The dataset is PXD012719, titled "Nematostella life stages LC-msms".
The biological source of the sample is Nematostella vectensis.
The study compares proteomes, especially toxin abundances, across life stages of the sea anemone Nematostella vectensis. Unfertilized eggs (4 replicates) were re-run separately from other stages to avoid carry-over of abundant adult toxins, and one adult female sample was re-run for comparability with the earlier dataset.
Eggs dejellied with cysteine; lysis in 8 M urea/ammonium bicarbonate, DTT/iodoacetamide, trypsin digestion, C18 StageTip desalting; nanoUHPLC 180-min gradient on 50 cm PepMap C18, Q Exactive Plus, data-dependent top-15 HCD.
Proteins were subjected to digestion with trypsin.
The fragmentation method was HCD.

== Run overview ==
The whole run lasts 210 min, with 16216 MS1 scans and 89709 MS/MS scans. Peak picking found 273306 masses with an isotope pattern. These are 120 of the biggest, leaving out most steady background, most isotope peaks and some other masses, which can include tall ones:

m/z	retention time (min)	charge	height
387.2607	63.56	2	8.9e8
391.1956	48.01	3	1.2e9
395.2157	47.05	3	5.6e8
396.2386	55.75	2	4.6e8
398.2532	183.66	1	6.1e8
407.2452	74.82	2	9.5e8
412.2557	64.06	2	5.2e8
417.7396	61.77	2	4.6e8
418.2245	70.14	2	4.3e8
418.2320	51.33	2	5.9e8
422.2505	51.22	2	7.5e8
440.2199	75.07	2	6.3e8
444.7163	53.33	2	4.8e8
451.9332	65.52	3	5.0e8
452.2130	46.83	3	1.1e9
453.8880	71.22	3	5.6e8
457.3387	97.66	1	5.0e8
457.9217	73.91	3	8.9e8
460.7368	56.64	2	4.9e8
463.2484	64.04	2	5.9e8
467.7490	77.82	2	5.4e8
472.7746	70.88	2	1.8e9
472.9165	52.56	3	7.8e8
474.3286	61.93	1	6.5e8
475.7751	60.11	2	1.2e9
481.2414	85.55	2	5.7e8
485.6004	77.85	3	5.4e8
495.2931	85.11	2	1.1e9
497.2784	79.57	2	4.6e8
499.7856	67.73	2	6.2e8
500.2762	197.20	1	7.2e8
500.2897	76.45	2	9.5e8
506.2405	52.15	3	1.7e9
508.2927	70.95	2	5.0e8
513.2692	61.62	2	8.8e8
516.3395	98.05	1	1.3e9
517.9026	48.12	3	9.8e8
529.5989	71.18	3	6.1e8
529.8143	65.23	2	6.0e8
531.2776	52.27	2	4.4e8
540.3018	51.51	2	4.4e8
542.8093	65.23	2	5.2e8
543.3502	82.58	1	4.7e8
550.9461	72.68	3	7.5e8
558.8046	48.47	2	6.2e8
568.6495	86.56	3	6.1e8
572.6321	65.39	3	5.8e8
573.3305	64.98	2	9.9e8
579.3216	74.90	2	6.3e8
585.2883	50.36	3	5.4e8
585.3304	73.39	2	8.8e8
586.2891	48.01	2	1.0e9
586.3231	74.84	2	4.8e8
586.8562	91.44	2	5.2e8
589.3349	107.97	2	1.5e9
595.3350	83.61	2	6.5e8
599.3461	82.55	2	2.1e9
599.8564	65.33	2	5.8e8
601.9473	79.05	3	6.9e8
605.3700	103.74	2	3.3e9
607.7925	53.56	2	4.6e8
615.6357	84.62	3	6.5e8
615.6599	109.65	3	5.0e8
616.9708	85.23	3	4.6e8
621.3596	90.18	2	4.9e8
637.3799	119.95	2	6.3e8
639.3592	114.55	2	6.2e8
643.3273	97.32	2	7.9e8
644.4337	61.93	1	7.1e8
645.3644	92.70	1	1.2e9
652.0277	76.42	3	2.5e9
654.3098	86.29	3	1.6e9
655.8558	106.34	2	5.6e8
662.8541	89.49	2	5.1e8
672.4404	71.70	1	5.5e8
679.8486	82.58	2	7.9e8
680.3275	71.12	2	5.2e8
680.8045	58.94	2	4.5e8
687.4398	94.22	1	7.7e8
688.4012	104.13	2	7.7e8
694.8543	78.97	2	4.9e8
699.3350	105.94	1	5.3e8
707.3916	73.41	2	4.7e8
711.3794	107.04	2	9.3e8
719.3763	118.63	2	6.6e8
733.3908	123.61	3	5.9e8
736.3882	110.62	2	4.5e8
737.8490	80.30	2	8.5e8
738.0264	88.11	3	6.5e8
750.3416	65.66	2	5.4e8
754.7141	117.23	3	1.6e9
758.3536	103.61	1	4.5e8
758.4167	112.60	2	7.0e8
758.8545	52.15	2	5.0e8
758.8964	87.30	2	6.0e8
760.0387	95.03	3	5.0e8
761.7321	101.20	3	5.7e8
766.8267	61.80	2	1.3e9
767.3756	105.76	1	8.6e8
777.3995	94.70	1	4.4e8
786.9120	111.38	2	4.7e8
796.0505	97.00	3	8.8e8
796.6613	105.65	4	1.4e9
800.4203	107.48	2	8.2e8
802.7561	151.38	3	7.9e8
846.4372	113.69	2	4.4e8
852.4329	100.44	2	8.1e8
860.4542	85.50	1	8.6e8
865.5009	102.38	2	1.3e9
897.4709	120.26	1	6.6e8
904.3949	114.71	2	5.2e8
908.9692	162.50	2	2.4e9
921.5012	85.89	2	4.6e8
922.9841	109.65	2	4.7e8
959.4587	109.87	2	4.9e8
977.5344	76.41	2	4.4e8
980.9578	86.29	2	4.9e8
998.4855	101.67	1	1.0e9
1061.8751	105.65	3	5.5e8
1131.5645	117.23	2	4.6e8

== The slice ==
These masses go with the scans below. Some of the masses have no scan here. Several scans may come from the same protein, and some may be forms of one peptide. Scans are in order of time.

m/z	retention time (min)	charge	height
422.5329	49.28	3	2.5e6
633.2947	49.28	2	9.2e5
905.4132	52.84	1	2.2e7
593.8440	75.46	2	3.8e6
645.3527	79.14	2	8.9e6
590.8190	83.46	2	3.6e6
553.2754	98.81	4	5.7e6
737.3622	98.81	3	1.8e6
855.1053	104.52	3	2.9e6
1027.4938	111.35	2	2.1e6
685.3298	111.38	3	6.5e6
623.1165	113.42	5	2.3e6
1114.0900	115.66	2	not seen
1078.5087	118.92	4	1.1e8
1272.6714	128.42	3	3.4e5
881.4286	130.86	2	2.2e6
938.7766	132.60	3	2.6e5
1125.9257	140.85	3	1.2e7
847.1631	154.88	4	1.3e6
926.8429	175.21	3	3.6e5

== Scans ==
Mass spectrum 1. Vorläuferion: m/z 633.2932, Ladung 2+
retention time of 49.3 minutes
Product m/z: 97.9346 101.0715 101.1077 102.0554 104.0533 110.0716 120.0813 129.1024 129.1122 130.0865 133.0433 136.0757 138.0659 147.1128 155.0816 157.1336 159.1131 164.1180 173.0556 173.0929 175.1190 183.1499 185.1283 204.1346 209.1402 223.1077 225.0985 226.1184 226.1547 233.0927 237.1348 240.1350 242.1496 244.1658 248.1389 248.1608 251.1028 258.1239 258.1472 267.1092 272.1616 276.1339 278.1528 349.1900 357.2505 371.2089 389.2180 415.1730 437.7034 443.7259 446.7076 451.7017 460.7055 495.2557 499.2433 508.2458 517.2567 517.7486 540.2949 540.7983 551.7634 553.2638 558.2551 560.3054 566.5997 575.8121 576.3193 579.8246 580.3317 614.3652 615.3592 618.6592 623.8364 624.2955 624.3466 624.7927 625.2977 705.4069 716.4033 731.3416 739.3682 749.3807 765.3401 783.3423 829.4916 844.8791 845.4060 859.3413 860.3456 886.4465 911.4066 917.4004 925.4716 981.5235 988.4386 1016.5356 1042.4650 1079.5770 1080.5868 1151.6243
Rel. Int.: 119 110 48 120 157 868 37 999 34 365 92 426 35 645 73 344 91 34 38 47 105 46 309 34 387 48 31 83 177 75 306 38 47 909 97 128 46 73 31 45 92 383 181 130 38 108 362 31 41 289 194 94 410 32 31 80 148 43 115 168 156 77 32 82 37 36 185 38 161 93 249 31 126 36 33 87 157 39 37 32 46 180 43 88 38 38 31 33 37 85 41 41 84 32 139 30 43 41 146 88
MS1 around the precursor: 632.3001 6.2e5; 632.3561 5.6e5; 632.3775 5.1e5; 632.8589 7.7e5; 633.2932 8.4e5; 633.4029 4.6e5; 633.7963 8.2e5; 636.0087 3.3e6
Ion assignments: y1-18 at 129.1024, imm. H at 110.0716, y1 at 147.1128, imm. Y at 136.0757, y1-17 at 130.0865, y8^2 at 443.7259, y2 at 278.1528, y7 at 749.3807, imm. M at 104.0533, y10^2 at 551.7634, b9 at 988.4386, y3 at 349.1900, imm. E at 102.0554, y8 at 886.4465, y9^2 at 508.2458, b2-18 at 233.0927, imm. K at 101.1077, a2 at 223.1077, b2 at 251.1028, b8 at 917.4004, precursor-18^2 at 624.2955, y9-18^2 at 499.2433
Proposed peptide: YSEHGETLAMK (99%)
Protein: N-alpha-acetyltransferase 15, NatA auxiliary subunit (NEMVEDRAFT_v1g107042, A7S752)

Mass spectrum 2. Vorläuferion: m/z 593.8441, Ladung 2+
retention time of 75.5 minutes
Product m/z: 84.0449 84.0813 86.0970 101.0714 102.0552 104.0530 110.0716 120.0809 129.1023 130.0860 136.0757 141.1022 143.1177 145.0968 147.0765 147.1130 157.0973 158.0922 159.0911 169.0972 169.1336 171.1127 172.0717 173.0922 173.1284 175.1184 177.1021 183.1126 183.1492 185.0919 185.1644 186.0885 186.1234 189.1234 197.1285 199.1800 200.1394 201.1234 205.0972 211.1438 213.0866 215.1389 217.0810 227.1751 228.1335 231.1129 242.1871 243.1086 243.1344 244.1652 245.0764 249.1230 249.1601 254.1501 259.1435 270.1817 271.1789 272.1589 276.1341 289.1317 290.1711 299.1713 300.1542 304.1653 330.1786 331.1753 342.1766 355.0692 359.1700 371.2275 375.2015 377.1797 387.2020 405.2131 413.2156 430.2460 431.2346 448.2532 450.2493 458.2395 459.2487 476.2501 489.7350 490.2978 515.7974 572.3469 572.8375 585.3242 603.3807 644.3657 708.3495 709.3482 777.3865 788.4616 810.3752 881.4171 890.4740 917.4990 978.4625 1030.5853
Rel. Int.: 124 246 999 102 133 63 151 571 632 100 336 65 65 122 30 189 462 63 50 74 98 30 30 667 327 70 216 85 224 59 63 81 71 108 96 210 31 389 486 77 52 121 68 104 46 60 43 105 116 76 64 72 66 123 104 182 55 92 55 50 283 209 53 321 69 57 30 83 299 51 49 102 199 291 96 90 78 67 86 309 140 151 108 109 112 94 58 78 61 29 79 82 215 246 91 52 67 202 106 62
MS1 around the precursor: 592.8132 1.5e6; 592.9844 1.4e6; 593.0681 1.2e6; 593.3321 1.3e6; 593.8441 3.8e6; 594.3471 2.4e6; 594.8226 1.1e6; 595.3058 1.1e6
Ion assignments: nothing assigned
Proposed peptide: no confident match

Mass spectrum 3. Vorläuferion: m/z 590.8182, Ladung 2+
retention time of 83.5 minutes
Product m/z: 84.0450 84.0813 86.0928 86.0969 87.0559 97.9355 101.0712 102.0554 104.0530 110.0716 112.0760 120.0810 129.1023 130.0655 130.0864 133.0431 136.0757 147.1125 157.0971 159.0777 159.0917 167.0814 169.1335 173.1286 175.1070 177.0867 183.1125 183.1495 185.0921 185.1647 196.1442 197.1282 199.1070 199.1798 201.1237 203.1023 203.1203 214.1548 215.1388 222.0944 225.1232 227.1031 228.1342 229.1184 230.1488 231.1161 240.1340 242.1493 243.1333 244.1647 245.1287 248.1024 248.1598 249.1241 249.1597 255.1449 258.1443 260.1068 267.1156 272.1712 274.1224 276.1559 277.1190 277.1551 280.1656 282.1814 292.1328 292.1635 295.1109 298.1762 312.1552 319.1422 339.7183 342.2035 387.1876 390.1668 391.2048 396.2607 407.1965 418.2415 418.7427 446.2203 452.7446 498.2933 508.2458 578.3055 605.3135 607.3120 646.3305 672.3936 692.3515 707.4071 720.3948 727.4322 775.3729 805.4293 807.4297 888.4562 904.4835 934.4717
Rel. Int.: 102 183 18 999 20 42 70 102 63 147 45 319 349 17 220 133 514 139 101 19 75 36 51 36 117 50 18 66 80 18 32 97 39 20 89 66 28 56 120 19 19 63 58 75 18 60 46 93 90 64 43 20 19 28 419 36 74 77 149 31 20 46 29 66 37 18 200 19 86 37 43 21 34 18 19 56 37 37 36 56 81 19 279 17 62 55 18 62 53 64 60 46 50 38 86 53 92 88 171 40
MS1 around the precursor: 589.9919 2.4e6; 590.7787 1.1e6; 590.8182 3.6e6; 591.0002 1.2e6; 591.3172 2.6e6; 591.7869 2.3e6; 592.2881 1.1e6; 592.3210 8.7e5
Ion assignments: imm. L/I at 86.0969, imm. Y at 136.0757, a2 at 249.1597, y1-18 at 129.1023, y8^2 at 452.7446, y1-17 at 130.0864, imm. K-17 at 84.0813, y8 at 904.4835, y1 at 147.1125, imm. E-18 at 84.0450, imm. E at 102.0554, y7 at 807.4297, y2-18 at 258.1443, b2 at 277.1551, imm. M at 104.0530, y5 at 607.3120, y4 at 508.2458, y3-17 at 390.1668, y6 at 720.3948, y2 at 276.1559, internal IPS-18 at 280.1656, internal IPS at 298.1762, y3 at 407.1965, internal PSLVT at 498.2933
Proposed peptide: YIPSLVTMEK (99%)
Protein: Uncharacterized protein (NEMVEDRAFT_v1g154243, A7TC06)

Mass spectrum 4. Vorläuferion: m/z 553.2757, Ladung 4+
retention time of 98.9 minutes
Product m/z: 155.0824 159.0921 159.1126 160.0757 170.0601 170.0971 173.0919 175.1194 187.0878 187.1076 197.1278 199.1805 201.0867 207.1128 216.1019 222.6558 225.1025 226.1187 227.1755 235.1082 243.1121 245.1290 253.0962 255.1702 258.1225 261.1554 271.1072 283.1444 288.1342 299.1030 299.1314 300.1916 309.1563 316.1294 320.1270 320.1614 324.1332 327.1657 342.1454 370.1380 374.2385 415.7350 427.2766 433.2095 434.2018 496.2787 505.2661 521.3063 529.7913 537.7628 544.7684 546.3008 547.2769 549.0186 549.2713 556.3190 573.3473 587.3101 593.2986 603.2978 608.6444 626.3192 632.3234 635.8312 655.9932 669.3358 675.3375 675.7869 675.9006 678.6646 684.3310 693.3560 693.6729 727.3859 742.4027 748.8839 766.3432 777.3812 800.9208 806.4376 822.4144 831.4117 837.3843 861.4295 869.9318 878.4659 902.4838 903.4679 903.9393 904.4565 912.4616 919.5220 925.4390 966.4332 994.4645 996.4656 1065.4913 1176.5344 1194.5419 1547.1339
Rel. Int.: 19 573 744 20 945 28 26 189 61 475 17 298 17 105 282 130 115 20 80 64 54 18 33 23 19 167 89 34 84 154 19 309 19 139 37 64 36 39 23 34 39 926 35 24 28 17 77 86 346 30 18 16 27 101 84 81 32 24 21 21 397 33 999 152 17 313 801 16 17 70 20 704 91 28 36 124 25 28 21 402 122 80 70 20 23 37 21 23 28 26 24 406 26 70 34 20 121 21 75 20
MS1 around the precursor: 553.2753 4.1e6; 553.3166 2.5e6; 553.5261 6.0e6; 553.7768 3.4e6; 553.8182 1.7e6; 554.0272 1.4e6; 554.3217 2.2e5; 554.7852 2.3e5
Ion assignments: y15^3 at 632.3234, y6^2 at 415.7350, y16^3 at 675.3375, imm. W at 159.0921, y14^3 at 608.6444, y8^2 at 529.7913, y1 at 175.1194, y10^2 at 635.8312, b2 at 316.1294, y3^2 at 222.6558, y12-17^2 at 748.8839, y13-17^2 at 822.4144, internal AY-28 at 207.1128, precursor-17^4 at 549.0186, precursor-17^4 13C at 549.2713, a2 at 288.1342, y4-17 at 556.3190, y12^3 at 505.2661, internal AY at 235.1082, y5-17 at 742.4027, y3-17 at 427.2766, y4 at 573.3473, internal EA-28 at 173.0919, y9^2 at 587.3101, y14^2 at 912.4616, internal AW at 258.1225, internal EA at 201.0867
Proposed peptide: WEAYFSRPDIDAWELRR (99%)
Protein: Cytochrome c oxidase subunit 5A, mitochondrial (NEMVEDRAFT_v1g175253, A7SX99)
Probable second peptide in the scan: SVLIGDFLNK, 2+, precursor 553.32. Ions: b2 at 187.1076, y2 at 261.1554, b3 at 300.1916, y3 at 374.2385, y4 at 521.3063, y6 at 693.3560, y7 at 806.4376, y8 at 919.5220

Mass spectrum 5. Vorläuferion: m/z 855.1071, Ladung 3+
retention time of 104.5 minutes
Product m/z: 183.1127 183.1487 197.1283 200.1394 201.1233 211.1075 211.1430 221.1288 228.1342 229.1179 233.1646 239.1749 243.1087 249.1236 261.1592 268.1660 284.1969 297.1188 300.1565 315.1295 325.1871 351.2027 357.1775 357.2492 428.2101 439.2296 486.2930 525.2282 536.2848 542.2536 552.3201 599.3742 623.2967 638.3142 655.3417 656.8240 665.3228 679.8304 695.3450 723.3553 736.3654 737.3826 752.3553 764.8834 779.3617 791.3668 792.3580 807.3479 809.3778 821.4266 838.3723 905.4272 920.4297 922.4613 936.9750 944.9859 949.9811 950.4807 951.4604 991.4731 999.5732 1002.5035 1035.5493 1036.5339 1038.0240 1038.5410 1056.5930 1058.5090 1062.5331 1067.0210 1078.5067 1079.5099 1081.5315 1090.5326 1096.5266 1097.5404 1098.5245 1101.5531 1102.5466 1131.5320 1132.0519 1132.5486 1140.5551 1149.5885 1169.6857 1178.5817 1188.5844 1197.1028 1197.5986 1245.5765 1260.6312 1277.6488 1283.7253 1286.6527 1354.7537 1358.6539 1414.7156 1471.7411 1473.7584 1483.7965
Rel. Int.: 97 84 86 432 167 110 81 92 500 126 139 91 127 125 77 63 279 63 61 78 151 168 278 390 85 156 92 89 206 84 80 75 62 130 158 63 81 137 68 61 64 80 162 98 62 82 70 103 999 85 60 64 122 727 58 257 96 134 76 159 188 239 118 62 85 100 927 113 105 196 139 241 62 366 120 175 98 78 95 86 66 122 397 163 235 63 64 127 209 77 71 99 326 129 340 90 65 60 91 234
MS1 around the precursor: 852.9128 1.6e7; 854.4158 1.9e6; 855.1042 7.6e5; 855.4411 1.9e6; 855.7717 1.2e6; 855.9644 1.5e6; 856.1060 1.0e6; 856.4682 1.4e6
Ion assignments: y8 at 809.3778, y9 at 922.4613, y20^2 at 1140.5551, b9 at 1090.5326, b3 at 284.1969, y17^2 at 944.9859, y18^2 at 1002.5035, y21^2 13C at 1197.5986, y5 at 536.2848, y19^2 at 1067.0210, y3 at 351.2027, y11 at 1149.5885, y7 at 752.3553, b8 at 991.4731, internal PVQN at 439.2296, internal PVQ at 325.1871, b17^2 13C at 950.4807, b11 at 1286.6527, internal GQG at 243.1087, y21^2 at 1197.1028, y20-17^2 13C at 1132.5486, y10 at 1035.5493, y19-17^2 at 1058.5090, a9 at 1062.5331, y12 at 1277.6488, b13^2 at 764.8834, b17^2 at 949.9811, y14 at 1473.7584, b14^2 at 821.4266, y8-18 at 791.3668, y6 at 665.3228, y14^2 at 737.3826, internal EGQ at 315.1295, y12-17 at 1260.6312, y8-17 at 792.3580, y20-17^2 at 1132.0519, b12 at 1414.7156, y9-17 at 905.4272, y21-17^2 at 1188.5844, internal EGQ-18 at 297.1188
Proposed peptide: AVIFEDC(cam)RVPVQNLIGSEGQGFK (99%)
Protein: Uncharacterized protein (NEMVEDRAFT_v1g154243, A7TC06)

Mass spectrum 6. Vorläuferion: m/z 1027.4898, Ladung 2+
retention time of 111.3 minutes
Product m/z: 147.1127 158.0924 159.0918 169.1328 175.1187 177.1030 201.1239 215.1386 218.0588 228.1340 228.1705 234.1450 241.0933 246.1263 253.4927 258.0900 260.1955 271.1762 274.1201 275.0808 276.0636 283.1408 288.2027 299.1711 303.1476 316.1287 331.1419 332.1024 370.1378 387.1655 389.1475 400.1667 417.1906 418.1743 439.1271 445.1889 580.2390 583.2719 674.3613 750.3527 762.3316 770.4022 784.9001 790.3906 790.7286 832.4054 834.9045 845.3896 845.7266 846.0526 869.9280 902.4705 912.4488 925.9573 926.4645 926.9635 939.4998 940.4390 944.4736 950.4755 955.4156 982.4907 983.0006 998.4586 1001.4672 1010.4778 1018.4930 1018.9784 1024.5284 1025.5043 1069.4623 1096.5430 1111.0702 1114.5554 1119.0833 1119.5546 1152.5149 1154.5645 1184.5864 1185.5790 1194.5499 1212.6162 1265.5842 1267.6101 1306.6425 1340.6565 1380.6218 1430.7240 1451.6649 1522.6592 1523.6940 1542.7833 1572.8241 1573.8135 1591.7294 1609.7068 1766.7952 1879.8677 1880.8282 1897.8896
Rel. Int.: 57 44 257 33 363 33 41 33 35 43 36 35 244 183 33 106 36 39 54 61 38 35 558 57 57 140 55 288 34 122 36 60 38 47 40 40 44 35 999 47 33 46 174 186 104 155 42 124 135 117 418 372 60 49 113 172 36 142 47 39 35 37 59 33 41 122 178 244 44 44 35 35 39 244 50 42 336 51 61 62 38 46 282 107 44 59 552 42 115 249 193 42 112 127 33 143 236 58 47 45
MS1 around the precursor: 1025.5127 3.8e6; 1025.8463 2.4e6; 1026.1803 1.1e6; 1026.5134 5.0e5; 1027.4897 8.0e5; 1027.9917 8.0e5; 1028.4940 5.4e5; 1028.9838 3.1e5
Ion assignments: y5 at 674.3613, y2 at 288.2027, b11 at 1380.6218, y14^2 at 869.9280, y7 at 902.4705, y1 at 175.1187, b9 at 1152.5149, b10 at 1265.5842, imm. W at 159.0918, precursor-17^2 at 1018.9784, y9 at 1114.5554, b14 at 1766.7952, precursor-18^2 at 1018.4930, b7 at 940.4390, b2 at 316.1287, b3 at 387.1655, b12 at 1451.6649, y11-17 at 1340.6565, b15 at 1879.8677, y1-17 at 158.0924, y2-17 at 271.1762, y9-18 at 1096.5430
Proposed peptide: WEAYFSRPDIDAWELR (99%)
Protein: Cytochrome c oxidase subunit 5A, mitochondrial (NEMVEDRAFT_v1g175253, A7SX99)

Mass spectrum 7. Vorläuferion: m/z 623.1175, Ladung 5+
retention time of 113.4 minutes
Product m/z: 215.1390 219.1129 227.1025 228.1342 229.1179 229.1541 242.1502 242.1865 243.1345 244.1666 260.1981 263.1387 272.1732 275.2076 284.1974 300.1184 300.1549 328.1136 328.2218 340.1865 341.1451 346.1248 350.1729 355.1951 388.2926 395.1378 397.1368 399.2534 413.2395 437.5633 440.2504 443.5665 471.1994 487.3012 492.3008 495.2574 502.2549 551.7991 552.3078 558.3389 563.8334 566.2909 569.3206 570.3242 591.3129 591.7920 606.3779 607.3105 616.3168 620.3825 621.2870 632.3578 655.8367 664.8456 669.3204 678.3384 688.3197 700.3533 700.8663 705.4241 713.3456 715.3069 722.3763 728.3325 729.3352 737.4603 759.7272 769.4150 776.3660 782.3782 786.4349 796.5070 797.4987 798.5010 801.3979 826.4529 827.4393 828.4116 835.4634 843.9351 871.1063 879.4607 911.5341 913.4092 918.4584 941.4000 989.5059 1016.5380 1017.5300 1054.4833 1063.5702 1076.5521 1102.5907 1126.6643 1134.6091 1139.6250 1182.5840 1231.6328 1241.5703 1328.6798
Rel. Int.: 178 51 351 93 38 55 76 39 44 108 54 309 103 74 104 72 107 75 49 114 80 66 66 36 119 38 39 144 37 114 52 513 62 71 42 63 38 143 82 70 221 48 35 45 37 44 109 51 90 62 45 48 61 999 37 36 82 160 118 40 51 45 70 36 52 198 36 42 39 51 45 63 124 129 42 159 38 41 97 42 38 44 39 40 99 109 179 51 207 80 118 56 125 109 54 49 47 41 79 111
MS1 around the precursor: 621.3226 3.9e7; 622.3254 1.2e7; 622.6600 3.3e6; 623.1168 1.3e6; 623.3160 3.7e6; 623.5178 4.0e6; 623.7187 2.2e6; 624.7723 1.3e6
Ion assignments: y11^2 at 664.8456, y11^3 at 443.5665, y8 at 989.5059, y12^2 at 700.3533, y7 at 826.4529, y9^2 at 551.7991, y9 at 1102.5907, y3 at 388.2926, internal PEI at 340.1865, y11 at 1328.6798, a3 at 244.1666, y10^2 at 616.3168, b7 at 688.3197, b11 at 1241.5703, y2 at 275.2076, y8^2 at 495.2574, y11-18^2 at 655.8367, b13^2 at 713.3456, y10-18^2 at 607.3105, y5 at 632.3578, b11^2 at 621.2870, y16^2 at 879.4607, y15^2 at 843.9351, y6 at 769.4150, y10 at 1231.6328, b5 at 502.2549, b12-17^2 at 669.3204, b4-18 at 355.1951, y20^3 at 759.7272
Proposed peptide: ALSTEADFYDKLASSLAPEIYGHEDIKK (99%)
Protein: DNA replication licensing factor MCM7 (MCM7, A7SEF9)

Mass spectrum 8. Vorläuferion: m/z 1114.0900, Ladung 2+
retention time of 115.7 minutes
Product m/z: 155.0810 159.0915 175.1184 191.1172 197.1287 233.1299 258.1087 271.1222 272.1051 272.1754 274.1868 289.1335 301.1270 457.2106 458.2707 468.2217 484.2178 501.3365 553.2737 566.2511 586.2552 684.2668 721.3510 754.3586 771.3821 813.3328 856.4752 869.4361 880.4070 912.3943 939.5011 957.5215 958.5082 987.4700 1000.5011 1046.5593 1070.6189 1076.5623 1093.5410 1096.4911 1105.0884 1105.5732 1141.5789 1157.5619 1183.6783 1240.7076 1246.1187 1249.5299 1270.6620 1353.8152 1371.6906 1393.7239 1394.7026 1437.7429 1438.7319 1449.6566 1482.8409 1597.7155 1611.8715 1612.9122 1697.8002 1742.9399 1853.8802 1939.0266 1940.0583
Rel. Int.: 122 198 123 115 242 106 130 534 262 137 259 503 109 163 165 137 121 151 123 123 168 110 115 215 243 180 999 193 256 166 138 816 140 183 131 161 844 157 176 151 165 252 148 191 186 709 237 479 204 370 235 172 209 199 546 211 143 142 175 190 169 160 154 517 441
Ion assignments: y8 at 856.4752, y10 at 1070.6189, y9 at 957.5215, y12 at 1240.7076, b2-18 at 271.1222, y18 at 1939.0266, b2 at 289.1335, y13 at 1353.8152, b2-17 at 272.1051, precursor-17^2 at 1105.5732, internal PV at 197.1287, b12 at 1371.6906, b11 at 1270.6620, b10 at 1157.5619, y11 at 1183.6783, b8 at 987.4700, y15 at 1611.8715, internal PVMEE at 586.2552, precursor-18^2 at 1105.0884, internal PVME at 457.2106, y16 at 1742.9399, y5 at 501.3365, y14 at 1482.8409, y9-18 at 939.5011, b4-17 at 468.2217
Proposed peptide: C(cam)KPVMEELGILTPEELGLAK (99%)
Protein: Cytochrome c oxidase subunit 5A, mitochondrial (NEMVEDRAFT_v1g175253, A7SX99)

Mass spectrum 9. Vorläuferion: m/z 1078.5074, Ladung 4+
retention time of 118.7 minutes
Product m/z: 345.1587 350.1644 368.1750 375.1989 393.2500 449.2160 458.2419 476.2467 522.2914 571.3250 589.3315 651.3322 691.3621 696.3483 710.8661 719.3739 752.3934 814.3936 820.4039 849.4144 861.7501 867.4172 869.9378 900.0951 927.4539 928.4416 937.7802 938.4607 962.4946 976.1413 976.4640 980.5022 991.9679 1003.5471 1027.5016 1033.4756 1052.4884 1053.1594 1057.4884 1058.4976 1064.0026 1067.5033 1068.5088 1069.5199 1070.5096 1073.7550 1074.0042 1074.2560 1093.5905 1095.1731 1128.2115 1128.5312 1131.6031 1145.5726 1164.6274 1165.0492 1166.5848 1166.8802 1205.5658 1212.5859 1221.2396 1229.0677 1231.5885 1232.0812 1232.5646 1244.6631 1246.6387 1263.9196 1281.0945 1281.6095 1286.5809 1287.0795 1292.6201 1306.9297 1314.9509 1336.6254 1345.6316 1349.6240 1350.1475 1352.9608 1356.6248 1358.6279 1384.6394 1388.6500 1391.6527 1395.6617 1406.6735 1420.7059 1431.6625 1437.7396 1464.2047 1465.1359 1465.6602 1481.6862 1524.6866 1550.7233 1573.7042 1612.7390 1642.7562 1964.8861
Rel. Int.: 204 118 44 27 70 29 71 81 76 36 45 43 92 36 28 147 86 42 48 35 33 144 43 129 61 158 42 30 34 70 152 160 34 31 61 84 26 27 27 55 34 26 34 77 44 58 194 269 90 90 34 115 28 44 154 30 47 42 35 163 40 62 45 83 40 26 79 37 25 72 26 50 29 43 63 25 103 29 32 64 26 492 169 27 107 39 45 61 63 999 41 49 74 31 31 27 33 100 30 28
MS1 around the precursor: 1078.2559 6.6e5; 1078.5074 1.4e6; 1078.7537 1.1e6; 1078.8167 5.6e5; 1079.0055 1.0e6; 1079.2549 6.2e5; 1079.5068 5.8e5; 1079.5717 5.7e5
Ion assignments: nothing assigned
Proposed peptide: no reliable match

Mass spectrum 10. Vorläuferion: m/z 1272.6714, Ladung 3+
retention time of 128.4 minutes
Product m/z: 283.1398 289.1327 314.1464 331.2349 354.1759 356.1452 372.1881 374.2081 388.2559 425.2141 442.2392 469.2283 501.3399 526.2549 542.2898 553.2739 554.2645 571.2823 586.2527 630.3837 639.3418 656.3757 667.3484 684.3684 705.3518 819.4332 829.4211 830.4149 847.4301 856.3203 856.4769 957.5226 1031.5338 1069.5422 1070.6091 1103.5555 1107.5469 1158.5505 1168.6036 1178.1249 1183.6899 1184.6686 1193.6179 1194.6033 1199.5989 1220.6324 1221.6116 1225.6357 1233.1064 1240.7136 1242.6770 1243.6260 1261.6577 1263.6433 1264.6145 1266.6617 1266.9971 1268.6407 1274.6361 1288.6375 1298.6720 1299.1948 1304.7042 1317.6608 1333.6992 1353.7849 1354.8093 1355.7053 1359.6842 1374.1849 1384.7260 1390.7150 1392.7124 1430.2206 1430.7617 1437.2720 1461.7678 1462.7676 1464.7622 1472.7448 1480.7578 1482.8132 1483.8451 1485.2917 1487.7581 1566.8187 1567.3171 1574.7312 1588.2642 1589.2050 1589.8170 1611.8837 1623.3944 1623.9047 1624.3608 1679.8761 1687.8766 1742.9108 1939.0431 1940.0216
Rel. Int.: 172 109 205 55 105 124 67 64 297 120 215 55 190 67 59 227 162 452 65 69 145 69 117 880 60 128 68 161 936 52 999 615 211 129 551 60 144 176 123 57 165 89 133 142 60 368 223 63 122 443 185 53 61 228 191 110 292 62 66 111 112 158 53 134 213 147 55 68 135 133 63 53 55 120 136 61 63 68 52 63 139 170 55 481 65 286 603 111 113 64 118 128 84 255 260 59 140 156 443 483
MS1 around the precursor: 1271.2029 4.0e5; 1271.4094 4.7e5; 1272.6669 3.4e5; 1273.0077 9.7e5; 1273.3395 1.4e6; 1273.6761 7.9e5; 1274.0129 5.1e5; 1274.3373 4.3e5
Compared with scan 8, this peptide measures about 1588.83 Da heavier. Recurring here: scan 8's y9, y10, y11, y12, y14, y15, y16 and y18.
Ion assignments: y8 at 856.4769, b8 at 847.4301, b7 at 684.3684, y9 at 957.5226, y27^2 13C at 1567.3171, y10 at 1070.6091, y26^2 at 1485.2917, b6 at 571.2823, y12 at 1240.7136, y18 at 1939.0431, b11 at 1220.6324, y4 at 388.2559, precursor-17^3 at 1266.9971, y27^2 at 1566.8187, b6-18 at 553.2739, b5 at 442.2392, b12 at 1333.6992, b4 at 314.1464, y5 at 501.3399, y14 at 1482.8132, y11 at 1183.6899, b6-17 at 554.2645, b8-17 at 830.4149, y16 at 1742.9108, y13 at 1353.7849, b10 at 1107.5469, y29^2 at 1687.8766, b26^2 at 1480.7578, a8 at 819.4332, y15 at 1611.8837, internal PEE at 356.1452, b25^2 at 1430.2206, b5-17 at 425.2141, b14 at 1589.8170, b12^2 at 667.3484, y23^2 at 1298.6720, b22^2 at 1288.6375, precursor-18^3 at 1266.6617, internal C(cam)K at 289.1327, internal NKE-18 at 354.1759, y6 at 630.3837, a7 at 656.3757, b8-18 at 829.4211, b13 13C at 1462.7676, internal NKE at 372.1881, internal PVMEE at 586.2527, internal IYP at 374.2081, b13 at 1461.7678, y21^2 at 1178.1249, y3 at 331.2349, internal PEEL at 469.2283
Proposed peptide: AAGNKEIYPYILQQC(cam)KPVMEELGILTPEELGLAK (99%)
Protein: Cytochrome c oxidase subunit 5A, mitochondrial (NEMVEDRAFT_v1g175253, A7SX99)

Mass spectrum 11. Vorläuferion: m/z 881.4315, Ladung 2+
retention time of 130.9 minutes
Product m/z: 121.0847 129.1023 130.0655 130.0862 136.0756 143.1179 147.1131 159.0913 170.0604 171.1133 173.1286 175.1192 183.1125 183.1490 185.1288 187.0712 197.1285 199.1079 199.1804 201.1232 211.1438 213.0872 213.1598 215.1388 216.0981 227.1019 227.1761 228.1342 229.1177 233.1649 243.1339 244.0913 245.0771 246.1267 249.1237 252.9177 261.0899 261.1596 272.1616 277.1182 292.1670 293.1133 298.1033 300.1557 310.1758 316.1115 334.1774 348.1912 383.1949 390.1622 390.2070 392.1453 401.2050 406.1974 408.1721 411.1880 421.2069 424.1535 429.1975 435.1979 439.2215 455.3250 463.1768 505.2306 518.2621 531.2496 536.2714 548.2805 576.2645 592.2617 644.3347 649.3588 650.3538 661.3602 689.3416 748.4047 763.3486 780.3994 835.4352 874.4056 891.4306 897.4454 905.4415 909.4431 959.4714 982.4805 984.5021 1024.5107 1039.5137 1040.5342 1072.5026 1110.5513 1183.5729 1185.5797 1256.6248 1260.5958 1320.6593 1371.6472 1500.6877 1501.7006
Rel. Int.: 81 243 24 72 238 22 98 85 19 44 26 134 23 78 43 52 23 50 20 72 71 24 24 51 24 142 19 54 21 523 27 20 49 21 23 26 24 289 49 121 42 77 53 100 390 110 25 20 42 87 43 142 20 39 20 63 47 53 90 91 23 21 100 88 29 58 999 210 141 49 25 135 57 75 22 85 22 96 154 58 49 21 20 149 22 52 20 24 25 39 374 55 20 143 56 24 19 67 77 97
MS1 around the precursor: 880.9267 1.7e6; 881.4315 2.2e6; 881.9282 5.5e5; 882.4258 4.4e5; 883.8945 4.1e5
Ion assignments: y4 at 536.2714, a2 at 233.1649, y2 at 310.1758, y8 at 1072.5026, b2 at 261.1596, y1-18 at 129.1023, imm. Y at 136.0756, y7 at 909.4431, y9 at 1185.5797, internal FED at 392.1453, internal PE at 227.1019, b5 at 576.2645, y5 at 649.3588, internal FE at 277.1182, internal EDA at 316.1115, internal DAI at 300.1557, y1 at 147.1131, y12 13C at 1501.7006, y6 at 780.3994, internal EDAI at 429.1975, b4 at 505.2306, internal LP-28 at 183.1490, y12 at 1500.6877, internal YE at 293.1133, a6 at 661.3602, y1-17 at 130.0862, internal LP at 211.1438, y11 at 1371.6472, y10 at 1256.6248, internal EDA-18 at 298.1033, internal YEM at 424.1535, internal DA at 187.0712, internal PE-28 at 199.1079, internal ED at 245.0771, y7-18 at 891.4306, y3-18 at 421.2069, b3 at 390.2070, internal AI at 185.1288, y2-18 at 292.1670, internal IYE at 406.1974, y4-18 at 518.2621, internal EM at 261.0899, internal FE-28 at 249.1237, y3 at 439.2215, b6 at 689.3416, internal AIY at 348.1912
Proposed peptide: LFEDAIYEMLPEYK at M+1 (99%)
Protein: DNA replication licensing factor MCM7 (MCM7, A7SEF9)

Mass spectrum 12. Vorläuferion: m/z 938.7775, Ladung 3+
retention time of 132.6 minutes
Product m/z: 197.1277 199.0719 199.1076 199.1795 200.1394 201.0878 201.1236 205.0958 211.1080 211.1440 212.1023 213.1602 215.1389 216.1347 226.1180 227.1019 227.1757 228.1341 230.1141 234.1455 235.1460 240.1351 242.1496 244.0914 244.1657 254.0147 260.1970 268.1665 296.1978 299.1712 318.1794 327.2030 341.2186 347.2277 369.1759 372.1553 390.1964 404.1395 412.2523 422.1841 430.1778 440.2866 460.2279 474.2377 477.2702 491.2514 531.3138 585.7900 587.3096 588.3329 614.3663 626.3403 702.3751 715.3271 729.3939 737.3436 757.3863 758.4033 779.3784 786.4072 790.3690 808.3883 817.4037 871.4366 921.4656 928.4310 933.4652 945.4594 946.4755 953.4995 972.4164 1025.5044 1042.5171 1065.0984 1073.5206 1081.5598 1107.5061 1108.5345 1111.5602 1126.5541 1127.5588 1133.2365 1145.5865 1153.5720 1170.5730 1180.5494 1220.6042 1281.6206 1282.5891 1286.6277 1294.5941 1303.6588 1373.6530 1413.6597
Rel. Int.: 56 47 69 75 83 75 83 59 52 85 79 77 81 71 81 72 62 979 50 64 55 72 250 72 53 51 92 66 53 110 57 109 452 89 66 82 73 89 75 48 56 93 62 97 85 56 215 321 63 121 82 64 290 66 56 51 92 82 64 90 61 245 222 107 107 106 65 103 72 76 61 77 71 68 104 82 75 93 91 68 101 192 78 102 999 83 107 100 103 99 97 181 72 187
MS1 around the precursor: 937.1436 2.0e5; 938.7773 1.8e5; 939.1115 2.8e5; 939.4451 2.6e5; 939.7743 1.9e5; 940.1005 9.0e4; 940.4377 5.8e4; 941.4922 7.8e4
Ion assignments: y11 at 1170.5730, b2 at 228.1341, b3 at 341.2186, y11^2 at 585.7900, y7 at 702.3751, y8 at 817.4037, y5 at 531.3138, y13 at 1413.6597, y6 at 588.3329, internal NIV at 327.2030, y9-17 at 928.4310, y10 at 1073.5206, y9 at 945.4594, y12-17 at 1281.6206, b4 at 440.2866, b7 at 757.3863, y2 at 260.1970, y3 at 347.2277, internal C(cam)GW at 404.1395, a2 at 200.1394, internal QP at 226.1180, internal IV at 213.1602, internal QD at 244.0914, internal SK at 216.1347, a7 at 729.3939, b2-17 at 211.1080
Proposed peptide: LNIVADMLC(cam)GWQDQPQQDNGPSSKL (99%)
Protein: C2H2-type domain-containing protein (NEMVEDRAFT_v1g243590, A7S8K4)

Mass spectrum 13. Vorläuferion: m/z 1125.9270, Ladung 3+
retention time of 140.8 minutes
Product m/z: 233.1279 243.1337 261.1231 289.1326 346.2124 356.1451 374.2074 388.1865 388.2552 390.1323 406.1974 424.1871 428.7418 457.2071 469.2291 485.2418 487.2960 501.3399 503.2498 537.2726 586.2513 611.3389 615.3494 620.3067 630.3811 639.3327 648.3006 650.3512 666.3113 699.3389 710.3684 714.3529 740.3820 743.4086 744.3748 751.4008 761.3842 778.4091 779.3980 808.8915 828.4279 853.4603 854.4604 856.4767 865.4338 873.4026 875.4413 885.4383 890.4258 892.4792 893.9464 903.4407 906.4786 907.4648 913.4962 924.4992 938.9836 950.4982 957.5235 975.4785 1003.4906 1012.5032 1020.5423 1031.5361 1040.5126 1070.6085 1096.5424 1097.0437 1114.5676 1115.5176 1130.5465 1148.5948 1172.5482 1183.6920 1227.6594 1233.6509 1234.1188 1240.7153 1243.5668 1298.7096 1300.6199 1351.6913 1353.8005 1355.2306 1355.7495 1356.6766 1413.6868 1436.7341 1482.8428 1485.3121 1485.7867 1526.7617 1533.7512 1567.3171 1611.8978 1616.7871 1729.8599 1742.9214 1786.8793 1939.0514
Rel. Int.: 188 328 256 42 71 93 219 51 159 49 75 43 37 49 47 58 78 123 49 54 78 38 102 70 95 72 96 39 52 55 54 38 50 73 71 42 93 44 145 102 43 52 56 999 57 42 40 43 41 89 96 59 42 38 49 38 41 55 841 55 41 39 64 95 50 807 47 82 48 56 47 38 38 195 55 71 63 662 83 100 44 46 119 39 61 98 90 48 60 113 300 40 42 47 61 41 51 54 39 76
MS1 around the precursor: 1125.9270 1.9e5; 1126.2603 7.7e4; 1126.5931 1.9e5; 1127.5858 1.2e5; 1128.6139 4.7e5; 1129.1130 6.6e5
Ion assignments: y8 at 856.4767, y9 at 957.5235, y10 at 1070.6085, y12 at 1240.7153, b2 at 243.1337, internal YP at 261.1231, internal IYP at 374.2074, y11 at 1183.6920, internal YP-28 at 233.1279, y4 at 388.2552, b6 at 779.3980, y5 at 501.3399, y13 at 1353.8005, internal PYILQ at 615.3494, b5-18 at 648.3006, y6 at 630.3811, internal PEE at 356.1451, b6-18 at 761.3842, b7 at 892.4792, b18^2 13C at 1097.0437, internal PVMEE at 586.2513, y18 at 1939.0514, b3 at 406.1974, internal PYILQQ at 743.4086, internal PEELGL at 639.3327, b8 at 1020.5423, y14 at 1482.8428, b4-18 at 485.2418, internal PVMEEL at 699.3389, internal IYPY at 537.2726, y16 at 1742.9214, b5 at 666.3113, b3-18 at 388.1865, internal MEE at 390.1323, b4 at 503.2498, b11 at 1436.7341, b18^2 at 1096.5424, internal PEEL at 469.2291, internal YPY at 424.1871, a6 at 751.4008, internal C(cam)K at 289.1326, y24^2 at 1355.2306, b9 at 1148.5948, y8^2 at 428.7418
Proposed peptide: EIYPYILQQC(cam)KPVMEELGILTPEELGLAK at M+1 (99%)
Protein: Cytochrome c oxidase subunit 5A, mitochondrial (NEMVEDRAFT_v1g175253, A7SX99)

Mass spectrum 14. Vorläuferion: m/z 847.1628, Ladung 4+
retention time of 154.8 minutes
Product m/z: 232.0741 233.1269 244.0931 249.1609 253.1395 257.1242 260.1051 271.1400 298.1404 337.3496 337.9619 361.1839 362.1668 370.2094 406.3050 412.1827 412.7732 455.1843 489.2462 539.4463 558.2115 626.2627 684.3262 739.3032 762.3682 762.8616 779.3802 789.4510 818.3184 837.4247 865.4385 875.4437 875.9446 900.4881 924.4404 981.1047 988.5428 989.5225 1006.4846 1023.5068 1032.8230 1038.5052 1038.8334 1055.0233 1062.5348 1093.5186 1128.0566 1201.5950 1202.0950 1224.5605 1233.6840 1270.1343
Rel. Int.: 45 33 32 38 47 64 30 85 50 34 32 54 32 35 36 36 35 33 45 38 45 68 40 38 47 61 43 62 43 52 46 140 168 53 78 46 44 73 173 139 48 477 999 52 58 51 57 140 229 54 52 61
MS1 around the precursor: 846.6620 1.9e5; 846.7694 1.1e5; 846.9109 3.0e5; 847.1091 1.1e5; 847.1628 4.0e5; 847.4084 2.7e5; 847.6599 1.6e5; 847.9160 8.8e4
Ion assignments: y26^3 13C at 1038.8334, y26^3 at 1038.5052, b21^2 at 1202.0950, y15^2 13C at 875.9446, y20^2 at 1201.5950, y15^2 at 875.4437, b3 at 271.1400, y21^2 at 1270.1343, y19^2 at 1128.0566, internal PAE at 298.1404, y13^2 at 762.3682, y6 at 739.3032, internal PAEN at 412.1827
Proposed peptide: GNVPAENYHFFMNILLGTLRDEIATC(cam)MEK at M+2 (90%)
Protein: 26S proteasome non-ATPase regulatory subunit 8 (NEMVEDRAFT_v1g190193, A7SIL7)

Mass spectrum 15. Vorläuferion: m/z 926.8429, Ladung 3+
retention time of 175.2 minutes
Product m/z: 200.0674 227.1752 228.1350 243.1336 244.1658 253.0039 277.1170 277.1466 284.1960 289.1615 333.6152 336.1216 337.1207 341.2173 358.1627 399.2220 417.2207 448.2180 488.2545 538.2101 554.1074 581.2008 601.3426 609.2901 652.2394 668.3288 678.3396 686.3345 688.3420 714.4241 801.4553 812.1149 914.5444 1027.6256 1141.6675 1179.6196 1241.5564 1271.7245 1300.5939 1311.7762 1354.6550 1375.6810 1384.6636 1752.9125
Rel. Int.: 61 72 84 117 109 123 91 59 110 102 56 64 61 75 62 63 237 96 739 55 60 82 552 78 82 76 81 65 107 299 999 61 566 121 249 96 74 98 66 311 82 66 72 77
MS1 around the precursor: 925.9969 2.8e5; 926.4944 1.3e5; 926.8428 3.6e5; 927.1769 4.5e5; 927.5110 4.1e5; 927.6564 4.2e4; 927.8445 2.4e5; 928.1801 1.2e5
Ion assignments: y7 at 801.4553, y4 at 488.2545, y8 at 914.5444, y5 at 601.3426, y12 at 1311.7762, y6 at 714.4241, y10 at 1141.6675, y3 at 417.2207, y9 at 1027.6256, internal LE at 243.1336, b3 at 284.1960, y2 at 289.1615, internal LN at 228.1350, b12 at 1354.6550, b7-18 at 668.3288, internal LNL at 341.2173, b11 at 1241.5564, internal IL at 227.1752, b7 at 686.3345, internal LED at 358.1627
Proposed peptide: GILEDSAYTYQLLGLNLLSLLAQNR (99%)
Protein: 26S proteasome non-ATPase regulatory subunit 8 (NEMVEDRAFT_v1g190193, A7SIL7)

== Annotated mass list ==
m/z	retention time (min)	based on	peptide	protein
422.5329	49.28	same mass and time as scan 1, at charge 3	YSEHGETLAMK	N-alpha-acetyltransferase 15, NatA auxiliary subunit (A7S752)
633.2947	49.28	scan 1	YSEHGETLAMK	N-alpha-acetyltransferase 15, NatA auxiliary subunit (A7S752)
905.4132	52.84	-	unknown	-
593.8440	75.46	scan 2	unknown	-
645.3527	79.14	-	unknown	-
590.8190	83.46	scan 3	YIPSLVTMEK	Uncharacterized protein (A7TC06)
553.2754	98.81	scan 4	WEAYFSRPDIDAWELRR	Cytochrome c oxidase subunit 5A, mitochondrial (A7SX99)
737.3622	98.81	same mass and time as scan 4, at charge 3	WEAYFSRPDIDAWELRR	Cytochrome c oxidase subunit 5A, mitochondrial (A7SX99)
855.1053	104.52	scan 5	AVIFEDC(cam)RVPVQNLIGSEGQGFK	Uncharacterized protein (A7TC06)
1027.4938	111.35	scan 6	WEAYFSRPDIDAWELR	Cytochrome c oxidase subunit 5A, mitochondrial (A7SX99)
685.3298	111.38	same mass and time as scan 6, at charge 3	WEAYFSRPDIDAWELR	Cytochrome c oxidase subunit 5A, mitochondrial (A7SX99)
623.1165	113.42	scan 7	ALSTEADFYDKLASSLAPEIYGHEDIKK	MCM7
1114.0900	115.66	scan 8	C(cam)KPVMEELGILTPEELGLAK	Cytochrome c oxidase subunit 5A, mitochondrial (A7SX99)
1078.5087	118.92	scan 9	unknown	-
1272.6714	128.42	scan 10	AAGNKEIYPYILQQC(cam)KPVMEELGILTPEELGLAK	Cytochrome c oxidase subunit 5A, mitochondrial (A7SX99)
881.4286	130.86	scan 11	LFEDAIYEMLPEYK at M+1	MCM7
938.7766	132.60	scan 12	LNIVADMLC(cam)GWQDQPQQDNGPSSKL	C2H2-type domain-containing protein (A7S8K4)
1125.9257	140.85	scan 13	EIYPYILQQC(cam)KPVMEELGILTPEELGLAK at M+1	Cytochrome c oxidase subunit 5A, mitochondrial (A7SX99)
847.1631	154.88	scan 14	GNVPAENYHFFMNILLGTLRDEIATC(cam)MEK at M+2	26S proteasome non-ATPase regulatory subunit 8 (A7SIL7)
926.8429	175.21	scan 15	GILEDSAYTYQLLGLNLLSLLAQNR	26S proteasome non-ATPase regulatory subunit 8 (A7SIL7)

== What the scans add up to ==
- Scans 3 and 5: 2 peptides of Uncharacterized protein (NEMVEDRAFT_v1g154243, A7TC06). These scans cover residues 42-51 and 138-160 of its 175 residues.
- Scans 4, 6, 8, 10 and 13: 5 peptides of Cytochrome c oxidase subunit 5A, mitochondrial (NEMVEDRAFT_v1g175253, A7SX99). These scans cover residues 17-33 and 77-110 of its 110 residues.
- Scans 7 and 11: 2 peptides of DNA replication licensing factor MCM7 (MCM7, A7SEF9). These scans cover residues 73-86 and 325-352 of its 719 residues.
- Scans 14 and 15: 2 peptides of 26S proteasome non-ATPase regulatory subunit 8 (NEMVEDRAFT_v1g190193, A7SIL7). These scans cover residues 98-122 and 167-195 of its 267 residues.